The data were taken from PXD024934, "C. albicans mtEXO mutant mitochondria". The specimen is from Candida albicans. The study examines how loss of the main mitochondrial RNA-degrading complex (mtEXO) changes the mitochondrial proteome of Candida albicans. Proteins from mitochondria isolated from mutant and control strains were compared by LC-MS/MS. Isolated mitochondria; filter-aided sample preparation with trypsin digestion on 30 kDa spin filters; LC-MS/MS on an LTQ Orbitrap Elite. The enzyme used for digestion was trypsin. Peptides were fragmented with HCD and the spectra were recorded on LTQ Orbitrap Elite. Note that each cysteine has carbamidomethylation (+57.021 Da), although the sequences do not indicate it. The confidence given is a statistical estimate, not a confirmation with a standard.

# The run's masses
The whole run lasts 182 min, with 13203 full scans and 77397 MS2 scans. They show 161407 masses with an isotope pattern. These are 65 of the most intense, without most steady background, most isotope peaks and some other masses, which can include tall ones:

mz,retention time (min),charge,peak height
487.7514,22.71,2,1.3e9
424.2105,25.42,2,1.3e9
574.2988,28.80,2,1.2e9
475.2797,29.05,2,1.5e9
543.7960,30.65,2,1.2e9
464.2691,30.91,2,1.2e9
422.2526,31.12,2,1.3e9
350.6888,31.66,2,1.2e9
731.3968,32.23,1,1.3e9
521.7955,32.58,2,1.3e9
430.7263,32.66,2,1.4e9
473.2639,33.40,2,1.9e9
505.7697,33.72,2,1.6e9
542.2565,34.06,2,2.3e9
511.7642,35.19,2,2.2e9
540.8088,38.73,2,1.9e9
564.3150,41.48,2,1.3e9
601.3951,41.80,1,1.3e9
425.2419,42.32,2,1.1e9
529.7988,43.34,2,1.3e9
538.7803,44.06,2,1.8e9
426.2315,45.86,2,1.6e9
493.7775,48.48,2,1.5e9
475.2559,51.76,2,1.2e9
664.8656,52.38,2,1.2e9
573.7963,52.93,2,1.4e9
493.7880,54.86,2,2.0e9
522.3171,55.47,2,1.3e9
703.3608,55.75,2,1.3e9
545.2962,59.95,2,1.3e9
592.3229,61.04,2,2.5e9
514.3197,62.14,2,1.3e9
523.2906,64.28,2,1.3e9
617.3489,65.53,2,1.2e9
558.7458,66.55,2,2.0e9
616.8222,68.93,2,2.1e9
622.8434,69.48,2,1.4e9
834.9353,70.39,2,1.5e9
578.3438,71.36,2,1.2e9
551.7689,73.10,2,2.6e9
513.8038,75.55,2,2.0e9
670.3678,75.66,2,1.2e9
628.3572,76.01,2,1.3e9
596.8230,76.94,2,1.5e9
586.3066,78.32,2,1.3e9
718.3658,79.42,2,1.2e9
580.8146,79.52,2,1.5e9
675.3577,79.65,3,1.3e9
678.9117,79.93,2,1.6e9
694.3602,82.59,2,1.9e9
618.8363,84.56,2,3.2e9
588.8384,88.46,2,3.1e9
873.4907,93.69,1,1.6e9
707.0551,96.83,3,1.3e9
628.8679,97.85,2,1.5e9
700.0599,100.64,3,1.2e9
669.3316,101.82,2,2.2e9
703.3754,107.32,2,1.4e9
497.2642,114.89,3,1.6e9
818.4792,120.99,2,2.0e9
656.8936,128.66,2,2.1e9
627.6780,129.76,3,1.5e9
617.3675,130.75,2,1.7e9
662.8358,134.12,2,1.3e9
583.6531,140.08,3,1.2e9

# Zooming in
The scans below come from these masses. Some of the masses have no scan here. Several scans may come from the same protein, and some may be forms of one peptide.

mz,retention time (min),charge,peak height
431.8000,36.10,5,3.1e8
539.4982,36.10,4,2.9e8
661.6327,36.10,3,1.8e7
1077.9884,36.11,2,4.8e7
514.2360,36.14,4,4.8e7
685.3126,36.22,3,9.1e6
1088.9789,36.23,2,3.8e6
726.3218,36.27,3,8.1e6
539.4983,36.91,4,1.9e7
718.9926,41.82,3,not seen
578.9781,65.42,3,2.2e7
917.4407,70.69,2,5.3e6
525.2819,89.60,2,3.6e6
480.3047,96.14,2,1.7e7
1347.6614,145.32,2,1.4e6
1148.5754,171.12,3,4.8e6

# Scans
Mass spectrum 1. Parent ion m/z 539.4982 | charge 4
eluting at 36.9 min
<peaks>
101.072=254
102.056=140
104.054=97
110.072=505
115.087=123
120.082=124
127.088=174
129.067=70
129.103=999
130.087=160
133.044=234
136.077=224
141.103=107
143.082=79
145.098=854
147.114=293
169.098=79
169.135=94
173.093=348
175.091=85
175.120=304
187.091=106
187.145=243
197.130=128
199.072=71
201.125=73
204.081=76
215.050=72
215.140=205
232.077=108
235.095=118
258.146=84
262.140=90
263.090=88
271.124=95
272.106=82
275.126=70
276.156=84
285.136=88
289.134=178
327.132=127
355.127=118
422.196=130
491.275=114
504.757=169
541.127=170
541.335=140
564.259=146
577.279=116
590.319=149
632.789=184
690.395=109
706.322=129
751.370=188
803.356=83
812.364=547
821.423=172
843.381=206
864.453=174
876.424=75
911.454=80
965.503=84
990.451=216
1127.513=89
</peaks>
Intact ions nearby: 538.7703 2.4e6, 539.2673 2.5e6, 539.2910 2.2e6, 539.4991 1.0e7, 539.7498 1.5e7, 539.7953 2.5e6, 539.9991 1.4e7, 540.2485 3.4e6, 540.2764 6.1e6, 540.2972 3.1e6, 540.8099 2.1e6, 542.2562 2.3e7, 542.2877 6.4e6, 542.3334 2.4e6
Peptide call: TAACKPFDHHFHECIER
P(correct): 99%
From: Cytochrome b-c1 complex subunit 6, mitochondrial (QCR6, A0A1D8PJT8)
What each peak is:
imm(E)	102.056
imm(H)	110.072
imm(F)	120.082
imm(C(cam))	133.044
a(2)	145.098
b(2)	173.093
y(1)	175.120
y(6)++	422.196
y(8)++	564.259
y(4)	577.279
y(9)++	632.789
y(5)	706.322
y(12)-H2O++	803.356
y(12)++	812.364
y(6)	843.381
y(7)	990.451
y(8)	1127.513

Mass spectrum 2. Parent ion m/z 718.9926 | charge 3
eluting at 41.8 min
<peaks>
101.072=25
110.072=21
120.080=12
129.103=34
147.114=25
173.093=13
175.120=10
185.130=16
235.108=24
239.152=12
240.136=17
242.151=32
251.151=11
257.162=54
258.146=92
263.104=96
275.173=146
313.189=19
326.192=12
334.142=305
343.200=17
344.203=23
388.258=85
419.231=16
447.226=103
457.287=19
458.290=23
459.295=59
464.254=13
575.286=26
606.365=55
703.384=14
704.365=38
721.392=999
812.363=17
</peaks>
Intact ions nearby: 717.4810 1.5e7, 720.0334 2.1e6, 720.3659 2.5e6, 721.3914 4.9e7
The same neutral mass as scan 1, at another charge, but 5 min later. Shared peaks include that scan's b(2), y(1) and y(12)++.
Peptide call: TAACKPFDHHFHECIER
P(correct): 60%
From: Cytochrome b-c1 complex subunit 6, mitochondrial (QCR6, A0A1D8PJT8), if the peptide is right
What each peak is:
imm(H)	110.072
imm(F)	120.080
b(2)	173.093
y(1)	175.120
y(12)++	812.363

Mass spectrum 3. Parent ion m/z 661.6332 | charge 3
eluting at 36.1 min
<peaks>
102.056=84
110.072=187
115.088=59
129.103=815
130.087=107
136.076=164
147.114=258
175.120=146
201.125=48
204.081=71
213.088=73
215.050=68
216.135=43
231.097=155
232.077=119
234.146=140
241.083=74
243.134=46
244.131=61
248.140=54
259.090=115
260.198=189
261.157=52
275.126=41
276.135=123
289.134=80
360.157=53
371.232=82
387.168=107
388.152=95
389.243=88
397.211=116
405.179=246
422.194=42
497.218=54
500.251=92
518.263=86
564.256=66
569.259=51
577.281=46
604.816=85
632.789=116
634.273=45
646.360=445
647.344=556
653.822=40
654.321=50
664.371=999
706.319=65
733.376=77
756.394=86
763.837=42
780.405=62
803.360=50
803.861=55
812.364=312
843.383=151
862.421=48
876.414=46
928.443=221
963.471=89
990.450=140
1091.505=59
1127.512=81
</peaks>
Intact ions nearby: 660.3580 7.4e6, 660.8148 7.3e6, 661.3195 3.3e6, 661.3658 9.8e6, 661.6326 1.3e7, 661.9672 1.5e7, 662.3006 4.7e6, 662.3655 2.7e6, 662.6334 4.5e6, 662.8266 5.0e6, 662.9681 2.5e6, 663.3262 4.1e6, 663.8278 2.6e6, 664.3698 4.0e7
Compared with scan 1, this peptide measures about 172.09 Da lighter. Shared peaks include scan 1's y(5), y(6), y(6)++, y(7), y(8), y(8)++, y(9)++ and y(12)++.
Peptide call: ACKPFDHHFHECIER
P(correct): 99%
From: Cytochrome b-c1 complex subunit 6, mitochondrial (QCR6, A0A1D8PJT8)
What each peak is:
imm(E)	102.056
imm(H)	110.072
y(1)	175.120
a(2)	204.081
b(2)	232.077
PFD internal	360.157
y(6)++	422.194
PFDH internal	497.218
y(8)++	564.256
y(4)	577.281
y(9)++	632.789
PFDHH internal	634.273
y(5)	706.319
y(11)++	763.837
y(12)-H2O++	803.360
y(12)-H2O++ M+1	803.861
y(12)++	812.364
y(6)	843.383
y(13)++	876.414
y(7)	990.450
y(8)	1127.512

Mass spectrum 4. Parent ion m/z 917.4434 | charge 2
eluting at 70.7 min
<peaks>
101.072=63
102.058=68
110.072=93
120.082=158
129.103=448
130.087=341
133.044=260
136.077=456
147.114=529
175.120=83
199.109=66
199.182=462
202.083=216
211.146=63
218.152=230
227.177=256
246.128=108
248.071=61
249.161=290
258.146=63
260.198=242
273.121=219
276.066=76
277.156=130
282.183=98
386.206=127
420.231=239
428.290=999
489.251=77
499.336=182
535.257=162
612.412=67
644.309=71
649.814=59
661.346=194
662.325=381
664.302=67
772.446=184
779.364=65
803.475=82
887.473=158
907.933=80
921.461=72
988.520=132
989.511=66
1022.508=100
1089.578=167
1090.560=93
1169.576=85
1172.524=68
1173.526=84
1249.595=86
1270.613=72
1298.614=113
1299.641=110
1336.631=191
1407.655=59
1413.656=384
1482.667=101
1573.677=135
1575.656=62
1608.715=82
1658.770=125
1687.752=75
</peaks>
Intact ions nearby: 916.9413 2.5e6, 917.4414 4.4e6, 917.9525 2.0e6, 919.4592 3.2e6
Peptide call: YLNNRPYTFEDCIK selected as M+1
P(correct): 99%
From: Ubiquitin-activating enzyme E1 1 (UBA1, A0A1D8PKJ3)
What each peak is:
imm(F)	120.082
y(1)-H2O	129.103
y(1)-NH3	130.087
imm(C(cam))	133.044
imm(Y)	136.077
y(1)	147.114
a(2)	249.161
y(2)	260.198
b(2)	277.156
y(3)	420.231
y(4)	535.257
b(5)-NH3	644.309
b(10)++	649.814
b(5)	661.346
y(5)	664.302
precursor-H2O++	907.933
b(7)	921.461
b(8)	1022.508
b(9)	1169.576
y(9)	1172.524
y(9) M+1	1173.526
b(10)	1298.614
b(11)	1413.656
b(12)	1573.677

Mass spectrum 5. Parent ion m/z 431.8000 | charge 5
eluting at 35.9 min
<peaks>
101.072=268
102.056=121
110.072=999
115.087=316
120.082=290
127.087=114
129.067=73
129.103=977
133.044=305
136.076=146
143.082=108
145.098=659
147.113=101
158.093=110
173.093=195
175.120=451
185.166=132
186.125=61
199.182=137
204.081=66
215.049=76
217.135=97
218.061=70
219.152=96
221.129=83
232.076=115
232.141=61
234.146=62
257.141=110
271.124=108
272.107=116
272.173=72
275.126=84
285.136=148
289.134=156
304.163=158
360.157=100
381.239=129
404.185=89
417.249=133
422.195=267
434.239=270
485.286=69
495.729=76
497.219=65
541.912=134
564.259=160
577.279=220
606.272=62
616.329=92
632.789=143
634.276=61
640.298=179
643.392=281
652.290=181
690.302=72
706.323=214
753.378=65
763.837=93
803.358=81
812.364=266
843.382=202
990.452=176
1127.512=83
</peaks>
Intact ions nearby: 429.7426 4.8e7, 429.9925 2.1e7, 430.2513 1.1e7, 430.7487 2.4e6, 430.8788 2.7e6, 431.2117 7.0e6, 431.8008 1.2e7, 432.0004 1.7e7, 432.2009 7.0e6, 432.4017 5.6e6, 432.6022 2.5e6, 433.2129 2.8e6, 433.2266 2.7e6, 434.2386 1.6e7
Same neutral mass as scan 1, at another charge. The peaks in common include scan 1's y(5), y(6), y(6)++, y(7), y(8), y(8)++, y(9)++ and y(12)++.
Peptide call: TAACKPFDHHFHECIER
P(correct): 99%
From: Cytochrome b-c1 complex subunit 6, mitochondrial (QCR6, A0A1D8PJT8)
What each peak is:
imm(E)	102.056
imm(H)	110.072
AA-CO internal	115.087
imm(F)	120.082
imm(C(cam))	133.044
AA internal	143.082
a(2)	145.098
y(1)-NH3	158.093
b(2)	173.093
y(1)	175.120
AC-CO internal	204.081
AC internal	232.076
HF-CO internal	257.141
HH internal	275.126
HF internal	285.136
CK internal	289.134
y(2)	304.163
PFD internal	360.157
y(3)	417.249
y(6)++	422.195
y(7)++	495.729
PFDH internal	497.219
y(12)+++	541.912
y(8)++	564.259
y(4)	577.279
y(9)++	632.789
PFDHH internal	634.276
y(10)++	690.302
y(5)	706.323
y(11)++	763.837
y(12)-H2O++	803.358
y(12)++	812.364
y(6)	843.382
y(7)	990.452
y(8)	1127.512

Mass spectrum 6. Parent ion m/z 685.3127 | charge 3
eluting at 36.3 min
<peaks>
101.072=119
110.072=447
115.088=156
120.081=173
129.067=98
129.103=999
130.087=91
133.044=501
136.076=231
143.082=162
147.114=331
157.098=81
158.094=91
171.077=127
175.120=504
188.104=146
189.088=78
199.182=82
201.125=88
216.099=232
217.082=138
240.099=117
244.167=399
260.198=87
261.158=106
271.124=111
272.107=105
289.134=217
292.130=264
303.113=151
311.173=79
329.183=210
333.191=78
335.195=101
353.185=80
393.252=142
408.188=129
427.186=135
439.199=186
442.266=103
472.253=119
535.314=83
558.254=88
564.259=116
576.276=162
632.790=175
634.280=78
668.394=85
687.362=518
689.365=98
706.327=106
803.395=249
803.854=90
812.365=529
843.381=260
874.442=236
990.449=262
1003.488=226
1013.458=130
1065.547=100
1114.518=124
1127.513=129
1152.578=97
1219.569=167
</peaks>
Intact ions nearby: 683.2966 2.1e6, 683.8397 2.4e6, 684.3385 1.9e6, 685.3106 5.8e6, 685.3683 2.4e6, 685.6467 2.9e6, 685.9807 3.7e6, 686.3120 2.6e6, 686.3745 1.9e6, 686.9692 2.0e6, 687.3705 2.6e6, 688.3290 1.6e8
Compared with scan 3, this peptide measures about 71.04 Da heavier. Shared peaks include that scan's y(1), y(5), y(6), y(7), y(8), y(8)++, y(9)++ and y(12)++. Moved by the same mass: scan 3's b(2) to 303.113 (b(3) here).
Peptide call: AACKPFDHHFHECIER
P(correct): 99%
From: Cytochrome b-c1 complex subunit 6, mitochondrial (QCR6, A0A1D8PJT8)
What each peak is:
imm(H)	110.072
a(2)	115.088
imm(F)	120.081
imm(C(cam))	133.044
b(2)	143.082
y(1)-NH3	158.094
y(1)	175.120
b(3)	303.113
y(8)++	564.259
y(9)++	632.790
PFDHH internal	634.280
y(5)	706.327
y(12)-NH3++	803.854
y(12)++	812.365
y(6)	843.381
y(7)	990.449
y(8)	1127.513

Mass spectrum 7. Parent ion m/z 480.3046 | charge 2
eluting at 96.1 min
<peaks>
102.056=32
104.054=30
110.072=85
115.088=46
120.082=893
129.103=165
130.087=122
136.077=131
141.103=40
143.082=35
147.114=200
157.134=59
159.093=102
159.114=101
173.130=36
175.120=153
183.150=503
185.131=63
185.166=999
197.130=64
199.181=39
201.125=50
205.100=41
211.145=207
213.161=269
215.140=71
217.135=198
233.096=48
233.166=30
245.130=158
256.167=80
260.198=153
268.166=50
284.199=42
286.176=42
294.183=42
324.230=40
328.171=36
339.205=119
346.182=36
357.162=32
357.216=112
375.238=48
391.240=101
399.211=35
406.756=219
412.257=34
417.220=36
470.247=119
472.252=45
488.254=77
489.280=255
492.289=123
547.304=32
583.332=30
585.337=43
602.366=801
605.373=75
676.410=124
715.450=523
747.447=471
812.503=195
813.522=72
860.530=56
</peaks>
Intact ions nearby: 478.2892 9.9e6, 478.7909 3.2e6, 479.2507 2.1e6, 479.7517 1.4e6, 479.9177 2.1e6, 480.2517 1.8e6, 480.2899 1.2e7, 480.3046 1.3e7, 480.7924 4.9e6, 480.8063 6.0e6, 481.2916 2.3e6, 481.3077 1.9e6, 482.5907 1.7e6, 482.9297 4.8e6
Peptide call: VIAALTMLK
P(correct): 99%
From: proteasome endopeptidase complex (PUP1, A0A1D8PU67)
What each peak is:
imm(M)	104.054
y(1)-H2O	129.103
y(1)-NH3	130.087
y(1)	147.114
a(2)	185.166
b(2)	213.161
IAA internal	256.167
y(2)	260.198
ALT-H2O internal	268.166
b(3)	284.199
ALT internal	286.176
y(5)-H2O++	294.183
LTM-H2O internal	328.171
LTM internal	346.182
AALT internal	357.216
y(3)	391.240
ALTM internal	417.220
y(4)	492.289
y(5)	605.373
y(6)	676.410
y(7)	747.447
y(8)	860.530
Apparently also in the isolation window: FPILNSLR, charge 2, m/z 480.29; its peaks: y(1) 175.120, b(2) 245.130, y(3) 375.238, y(4) 489.280, y(5) 602.366, y(6) 715.450, y(7) 812.503

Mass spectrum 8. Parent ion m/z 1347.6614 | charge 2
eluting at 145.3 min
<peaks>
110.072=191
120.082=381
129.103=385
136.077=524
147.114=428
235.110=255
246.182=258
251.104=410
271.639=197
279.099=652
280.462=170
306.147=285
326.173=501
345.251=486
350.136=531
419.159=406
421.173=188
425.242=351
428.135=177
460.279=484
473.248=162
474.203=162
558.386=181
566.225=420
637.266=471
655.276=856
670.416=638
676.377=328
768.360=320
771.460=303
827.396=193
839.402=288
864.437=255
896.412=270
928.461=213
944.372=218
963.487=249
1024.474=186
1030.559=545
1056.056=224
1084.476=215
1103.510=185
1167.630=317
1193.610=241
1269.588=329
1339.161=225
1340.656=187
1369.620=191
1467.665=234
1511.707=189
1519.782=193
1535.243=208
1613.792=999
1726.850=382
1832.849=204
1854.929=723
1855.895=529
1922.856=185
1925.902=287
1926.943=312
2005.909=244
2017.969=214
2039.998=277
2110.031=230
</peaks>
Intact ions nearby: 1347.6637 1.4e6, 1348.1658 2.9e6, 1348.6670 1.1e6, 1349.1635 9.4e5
Peptide call: no peptide assigned
Part of the spectrum fits: DYASFALAGAIGCGATHGAMTPIDVVK, charge 2, m/z 1347.16; its peaks: y(1) 147.114, y(2) 246.182, b(2) 279.099, y(3) 345.251, b(3) 350.136, y(4) 460.279, b(6) 655.276, y(6) 670.416, b(7) 768.360, y(7) 771.460, b(9) 896.412, y(10) 1030.559, y(17) 1726.850, y(19) 1854.929, b(20) 1922.856

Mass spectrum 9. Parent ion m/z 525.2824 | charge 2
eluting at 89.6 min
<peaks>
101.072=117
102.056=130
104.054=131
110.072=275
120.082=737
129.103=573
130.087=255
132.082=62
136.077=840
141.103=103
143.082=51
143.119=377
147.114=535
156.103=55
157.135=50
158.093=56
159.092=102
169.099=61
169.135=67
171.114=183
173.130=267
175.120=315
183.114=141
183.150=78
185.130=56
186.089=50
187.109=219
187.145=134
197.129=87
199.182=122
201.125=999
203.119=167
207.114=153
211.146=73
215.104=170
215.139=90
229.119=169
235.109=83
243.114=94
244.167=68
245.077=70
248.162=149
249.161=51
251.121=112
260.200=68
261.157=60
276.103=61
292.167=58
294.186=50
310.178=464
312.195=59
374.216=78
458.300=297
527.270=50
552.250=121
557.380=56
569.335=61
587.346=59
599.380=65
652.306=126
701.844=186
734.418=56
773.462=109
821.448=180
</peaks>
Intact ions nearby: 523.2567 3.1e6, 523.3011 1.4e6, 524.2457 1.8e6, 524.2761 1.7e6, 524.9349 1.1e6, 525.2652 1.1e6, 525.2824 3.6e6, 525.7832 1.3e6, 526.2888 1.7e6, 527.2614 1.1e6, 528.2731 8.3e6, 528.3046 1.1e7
Peptide call: DLSFEPLTK
P(correct): 99%
From: Ubiquitin-activating enzyme E1 1 (UBA1, A0A1D8PKJ3)
What each peak is:
imm(E)	102.056
imm(F)	120.082
y(1)-H2O	129.103
y(1)-NH3	130.087
y(1)	147.114
a(2)	201.125
b(2)	229.119
y(2)	248.162
PLT-H2O internal	294.186
PLT internal	312.195
y(4)	458.300
y(5)-H2O	569.335
y(5)	587.346
y(6)	734.418
y(7)	821.448

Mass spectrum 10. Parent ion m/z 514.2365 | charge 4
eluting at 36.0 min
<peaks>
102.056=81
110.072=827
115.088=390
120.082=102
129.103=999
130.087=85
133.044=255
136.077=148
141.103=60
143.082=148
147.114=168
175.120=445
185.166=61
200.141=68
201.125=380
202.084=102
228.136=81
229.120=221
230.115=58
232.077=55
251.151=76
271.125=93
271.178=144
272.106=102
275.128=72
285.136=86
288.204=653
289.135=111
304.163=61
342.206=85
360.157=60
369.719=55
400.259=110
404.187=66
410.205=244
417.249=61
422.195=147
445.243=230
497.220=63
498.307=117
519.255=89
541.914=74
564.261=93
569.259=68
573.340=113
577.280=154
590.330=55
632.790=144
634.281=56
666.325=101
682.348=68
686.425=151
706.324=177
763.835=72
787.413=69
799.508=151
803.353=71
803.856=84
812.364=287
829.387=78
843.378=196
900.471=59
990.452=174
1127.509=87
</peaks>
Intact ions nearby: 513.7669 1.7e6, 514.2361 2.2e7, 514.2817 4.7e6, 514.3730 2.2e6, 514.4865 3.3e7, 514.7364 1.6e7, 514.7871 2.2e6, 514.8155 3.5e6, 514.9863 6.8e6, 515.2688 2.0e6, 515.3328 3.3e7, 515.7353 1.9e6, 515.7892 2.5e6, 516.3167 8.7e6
Same neutral mass as scan 6, at another charge and at about the same time. Shared peaks include that scan's y(1), y(5), y(6), y(7), y(8), y(8)++, y(9)++ and y(12)++.
Peptide call: AACKPFDHHFHECIER
P(correct): 99%
From: Cytochrome b-c1 complex subunit 6, mitochondrial (QCR6, A0A1D8PJT8)
What each peak is:
imm(E)	102.056
imm(H)	110.072
a(2)	115.088
imm(F)	120.082
imm(C(cam))	133.044
b(2)	143.082
y(1)	175.120
y(2)	304.163
PFD internal	360.157
y(3)	417.249
y(6)++	422.195
PFDH internal	497.220
y(12)+++	541.914
y(8)++	564.261
y(4)	577.280
y(9)++	632.790
PFDHH internal	634.281
y(5)	706.324
y(11)++	763.835
y(12)-H2O++	803.353
y(12)-NH3++	803.856
y(12)++	812.364
y(6)	843.378
y(7)	990.452
y(8)	1127.509

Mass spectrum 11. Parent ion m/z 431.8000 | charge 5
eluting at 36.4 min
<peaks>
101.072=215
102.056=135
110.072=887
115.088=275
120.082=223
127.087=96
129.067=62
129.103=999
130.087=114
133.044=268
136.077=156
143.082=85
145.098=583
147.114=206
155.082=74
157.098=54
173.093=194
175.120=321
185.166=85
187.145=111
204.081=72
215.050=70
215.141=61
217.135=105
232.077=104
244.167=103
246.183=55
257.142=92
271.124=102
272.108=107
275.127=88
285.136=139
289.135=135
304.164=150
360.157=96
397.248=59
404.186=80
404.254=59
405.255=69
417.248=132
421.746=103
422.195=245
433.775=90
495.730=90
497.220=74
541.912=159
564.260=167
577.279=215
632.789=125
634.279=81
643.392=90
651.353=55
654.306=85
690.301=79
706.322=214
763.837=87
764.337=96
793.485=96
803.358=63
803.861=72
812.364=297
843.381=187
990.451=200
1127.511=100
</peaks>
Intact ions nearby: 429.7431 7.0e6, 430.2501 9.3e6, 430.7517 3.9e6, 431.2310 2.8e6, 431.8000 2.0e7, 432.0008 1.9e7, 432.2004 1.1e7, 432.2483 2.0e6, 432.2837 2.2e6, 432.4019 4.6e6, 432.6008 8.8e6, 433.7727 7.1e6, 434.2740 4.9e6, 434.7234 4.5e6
Same precursor as scan 5. The peaks in common include that scan's y(7)++, y(8), y(8)++, y(9)++, y(10)++, y(11)++, y(12)++ and y(12)+++.
Peptide call: TAACKPFDHHFHECIER
P(correct): 99%
From: Cytochrome b-c1 complex subunit 6, mitochondrial (QCR6, A0A1D8PJT8)
What each peak is:
imm(E)	102.056
imm(H)	110.072
AA-CO internal	115.088
imm(F)	120.082
imm(C(cam))	133.044
AA internal	143.082
a(2)	145.098
b(2)-H2O	155.082
b(2)	173.093
y(1)	175.120
AC-CO internal	204.081
AC internal	232.077
HF-CO internal	257.142
HH internal	275.127
HF internal	285.136
CK internal	289.135
y(2)	304.164
PFD internal	360.157
y(3)	417.248
y(6)++	422.195
y(7)++	495.730
PFDH internal	497.220
y(12)+++	541.912
y(8)++	564.260
y(4)	577.279
y(9)++	632.789
PFDHH internal	634.279
y(10)++	690.301
y(5)	706.322
y(11)++	763.837
y(11)++ M+1	764.337
y(12)-H2O++	803.358
y(12)-H2O++ M+1	803.861
y(12)++	812.364
y(6)	843.381
y(7)	990.451
y(8)	1127.511

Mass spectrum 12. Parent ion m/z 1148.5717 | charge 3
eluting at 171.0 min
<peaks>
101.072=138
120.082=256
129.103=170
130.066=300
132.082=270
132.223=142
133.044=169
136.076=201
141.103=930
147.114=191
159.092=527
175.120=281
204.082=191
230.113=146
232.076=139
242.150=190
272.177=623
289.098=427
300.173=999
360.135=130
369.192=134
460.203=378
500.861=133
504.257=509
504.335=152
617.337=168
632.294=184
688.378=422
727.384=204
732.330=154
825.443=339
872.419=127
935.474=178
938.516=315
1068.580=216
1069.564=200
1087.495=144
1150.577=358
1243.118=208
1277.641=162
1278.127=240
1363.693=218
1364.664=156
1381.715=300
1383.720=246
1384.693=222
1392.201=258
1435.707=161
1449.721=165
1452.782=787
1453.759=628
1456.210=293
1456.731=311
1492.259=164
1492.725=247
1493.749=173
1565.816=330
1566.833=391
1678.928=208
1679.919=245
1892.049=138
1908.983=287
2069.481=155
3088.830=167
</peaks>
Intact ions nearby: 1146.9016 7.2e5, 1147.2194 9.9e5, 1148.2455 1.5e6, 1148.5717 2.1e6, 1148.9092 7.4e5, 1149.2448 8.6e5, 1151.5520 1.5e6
Peptide call: IWCAGAGTAADTEMVTQLIASNLELHALSQNR selected as M+2
P(correct): 65%
Not ruled out: IWCAGAGTAADTEMVTQLIASN(+0.98)LELHALSQNR selected as M+1 (35%)
From: proteasome endopeptidase complex (PUP1, A0A1D8PU67)
What each peak is, taking the likeliest candidate:
imm(Q)	101.072
imm(C(cam))	133.044
imm(W)	159.092
y(1)	175.120
CA-CO internal	204.082
TQ internal	230.113
CA internal	232.076
QL internal	242.150
a(2)	272.177
CAG internal	289.098
b(2)	300.173
CAGA internal	360.135
b(3)	460.203
y(4)	504.257
y(5)	617.337
y(6)	688.378
y(7)	825.443
y(8)	938.516
y(19)++	1069.564
y(23)++	1277.641
y(25)++	1363.693
y(12)	1381.715
y(26)++	1392.201
y(13)-NH3	1435.707
y(13)	1452.782
y(28)++	1456.210
y(14)	1565.816
y(15)	1678.928
y(15) M+1	1679.919

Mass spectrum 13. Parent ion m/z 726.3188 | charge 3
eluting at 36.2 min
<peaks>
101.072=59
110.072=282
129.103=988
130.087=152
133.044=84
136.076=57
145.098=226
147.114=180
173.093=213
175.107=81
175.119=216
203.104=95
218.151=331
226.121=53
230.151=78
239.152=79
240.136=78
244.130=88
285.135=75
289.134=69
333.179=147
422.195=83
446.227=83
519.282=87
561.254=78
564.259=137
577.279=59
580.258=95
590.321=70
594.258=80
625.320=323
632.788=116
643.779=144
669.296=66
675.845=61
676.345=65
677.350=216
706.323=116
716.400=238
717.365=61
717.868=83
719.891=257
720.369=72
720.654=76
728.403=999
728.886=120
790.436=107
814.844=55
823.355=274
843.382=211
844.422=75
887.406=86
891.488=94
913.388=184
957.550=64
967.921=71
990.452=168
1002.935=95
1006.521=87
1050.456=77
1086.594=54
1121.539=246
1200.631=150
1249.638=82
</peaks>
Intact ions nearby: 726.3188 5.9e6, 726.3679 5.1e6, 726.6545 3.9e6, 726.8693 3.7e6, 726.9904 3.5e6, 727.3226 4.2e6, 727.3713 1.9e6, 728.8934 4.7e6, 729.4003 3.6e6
Relative to scan 1, the neutral mass is about 21.97 Da heavier. Shared peaks include that scan's y(1), y(4), y(5), y(6), y(6)++, y(7), y(8)++ and y(9)++. Moved by the same mass, divided by the ion's charge: that scan's y(12)++ to 823.355.
Peptide call: TAACKPFDHHFHECIER with a sodium ion in place of a proton (+21.982 Da) (unlocalised)
P(correct): 90%
From: Cytochrome b-c1 complex subunit 6, mitochondrial (QCR6, A0A1D8PJT8)
What each peak is:
imm(H)	110.072
imm(C(cam))	133.044
a(2)	145.098
b(2)	173.093
y(1)	175.119
b(3)-H2O	226.121
b(3)	244.130
y(6)++	422.195
y(8)++	564.259
y(4)	577.279
b(10)++	594.258
y(9)++	632.788
y(5)	706.323
y(12)-NH3++	814.844
y(12)++	823.355
y(6)	843.382
y(13)++	887.406
b(8)	913.388
y(7)	990.452
y(15)++	1002.935
b(9)	1050.456

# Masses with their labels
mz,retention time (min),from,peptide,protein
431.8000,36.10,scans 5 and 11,TAACKPFDHHFHECIER,QCR6
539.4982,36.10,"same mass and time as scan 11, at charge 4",TAACKPFDHHFHECIER,QCR6
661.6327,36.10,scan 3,ACKPFDHHFHECIER,QCR6
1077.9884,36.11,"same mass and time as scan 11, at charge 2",TAACKPFDHHFHECIER,QCR6
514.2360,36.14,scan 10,AACKPFDHHFHECIER,QCR6
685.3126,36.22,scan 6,AACKPFDHHFHECIER,QCR6
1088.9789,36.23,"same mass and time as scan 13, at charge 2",TAACKPFDHHFHECIER with a sodium ion in place of a proton (+21.982 Da) (unlocalised),QCR6
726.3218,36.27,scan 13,TAACKPFDHHFHECIER + a sodium ion in place of a proton (+21.982 Da) (site open),QCR6
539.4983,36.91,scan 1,TAACKPFDHHFHECIER,QCR6
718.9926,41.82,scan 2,TAACKPFDHHFHECIER (uncertain),"QCR6, if the peptide is right"
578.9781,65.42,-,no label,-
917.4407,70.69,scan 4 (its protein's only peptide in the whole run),YLNNRPYTFEDCIK selected as M+1,UBA1 (rests on one peptide)
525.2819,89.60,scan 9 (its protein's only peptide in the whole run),DLSFEPLTK,UBA1 (rests on one peptide)
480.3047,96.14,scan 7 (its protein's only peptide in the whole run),VIAALTMLK,PUP1 (rests on one peptide)
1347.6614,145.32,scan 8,no label,-
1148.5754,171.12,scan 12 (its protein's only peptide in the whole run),IWCAGAGTAADTEMVTQLIASNLELHALSQNR selected as M+2 (uncertain),PUP1 (rests on one peptide)

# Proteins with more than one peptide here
- Scans 1, 3, 5, 6, 10, 11 and 13: 3 peptides of Cytochrome b-c1 complex subunit 6, mitochondrial (QCR6, A0A1D8PJT8). These scans cover residues 76-92 of its 135 residues. Scan 2 may belong here too.
- Scans 4 and 9: 2 peptides of Ubiquitin-activating enzyme E1 1 (UBA1, A0A1D8PKJ3). These scans cover residues 262-270 and 659-672 of its 1021 residues.
- Scans 7 and 12: 2 peptides of proteasome endopeptidase complex (PUP1, A0A1D8PU67). These scans cover residues 70-101 and 105-113 of its 272 residues.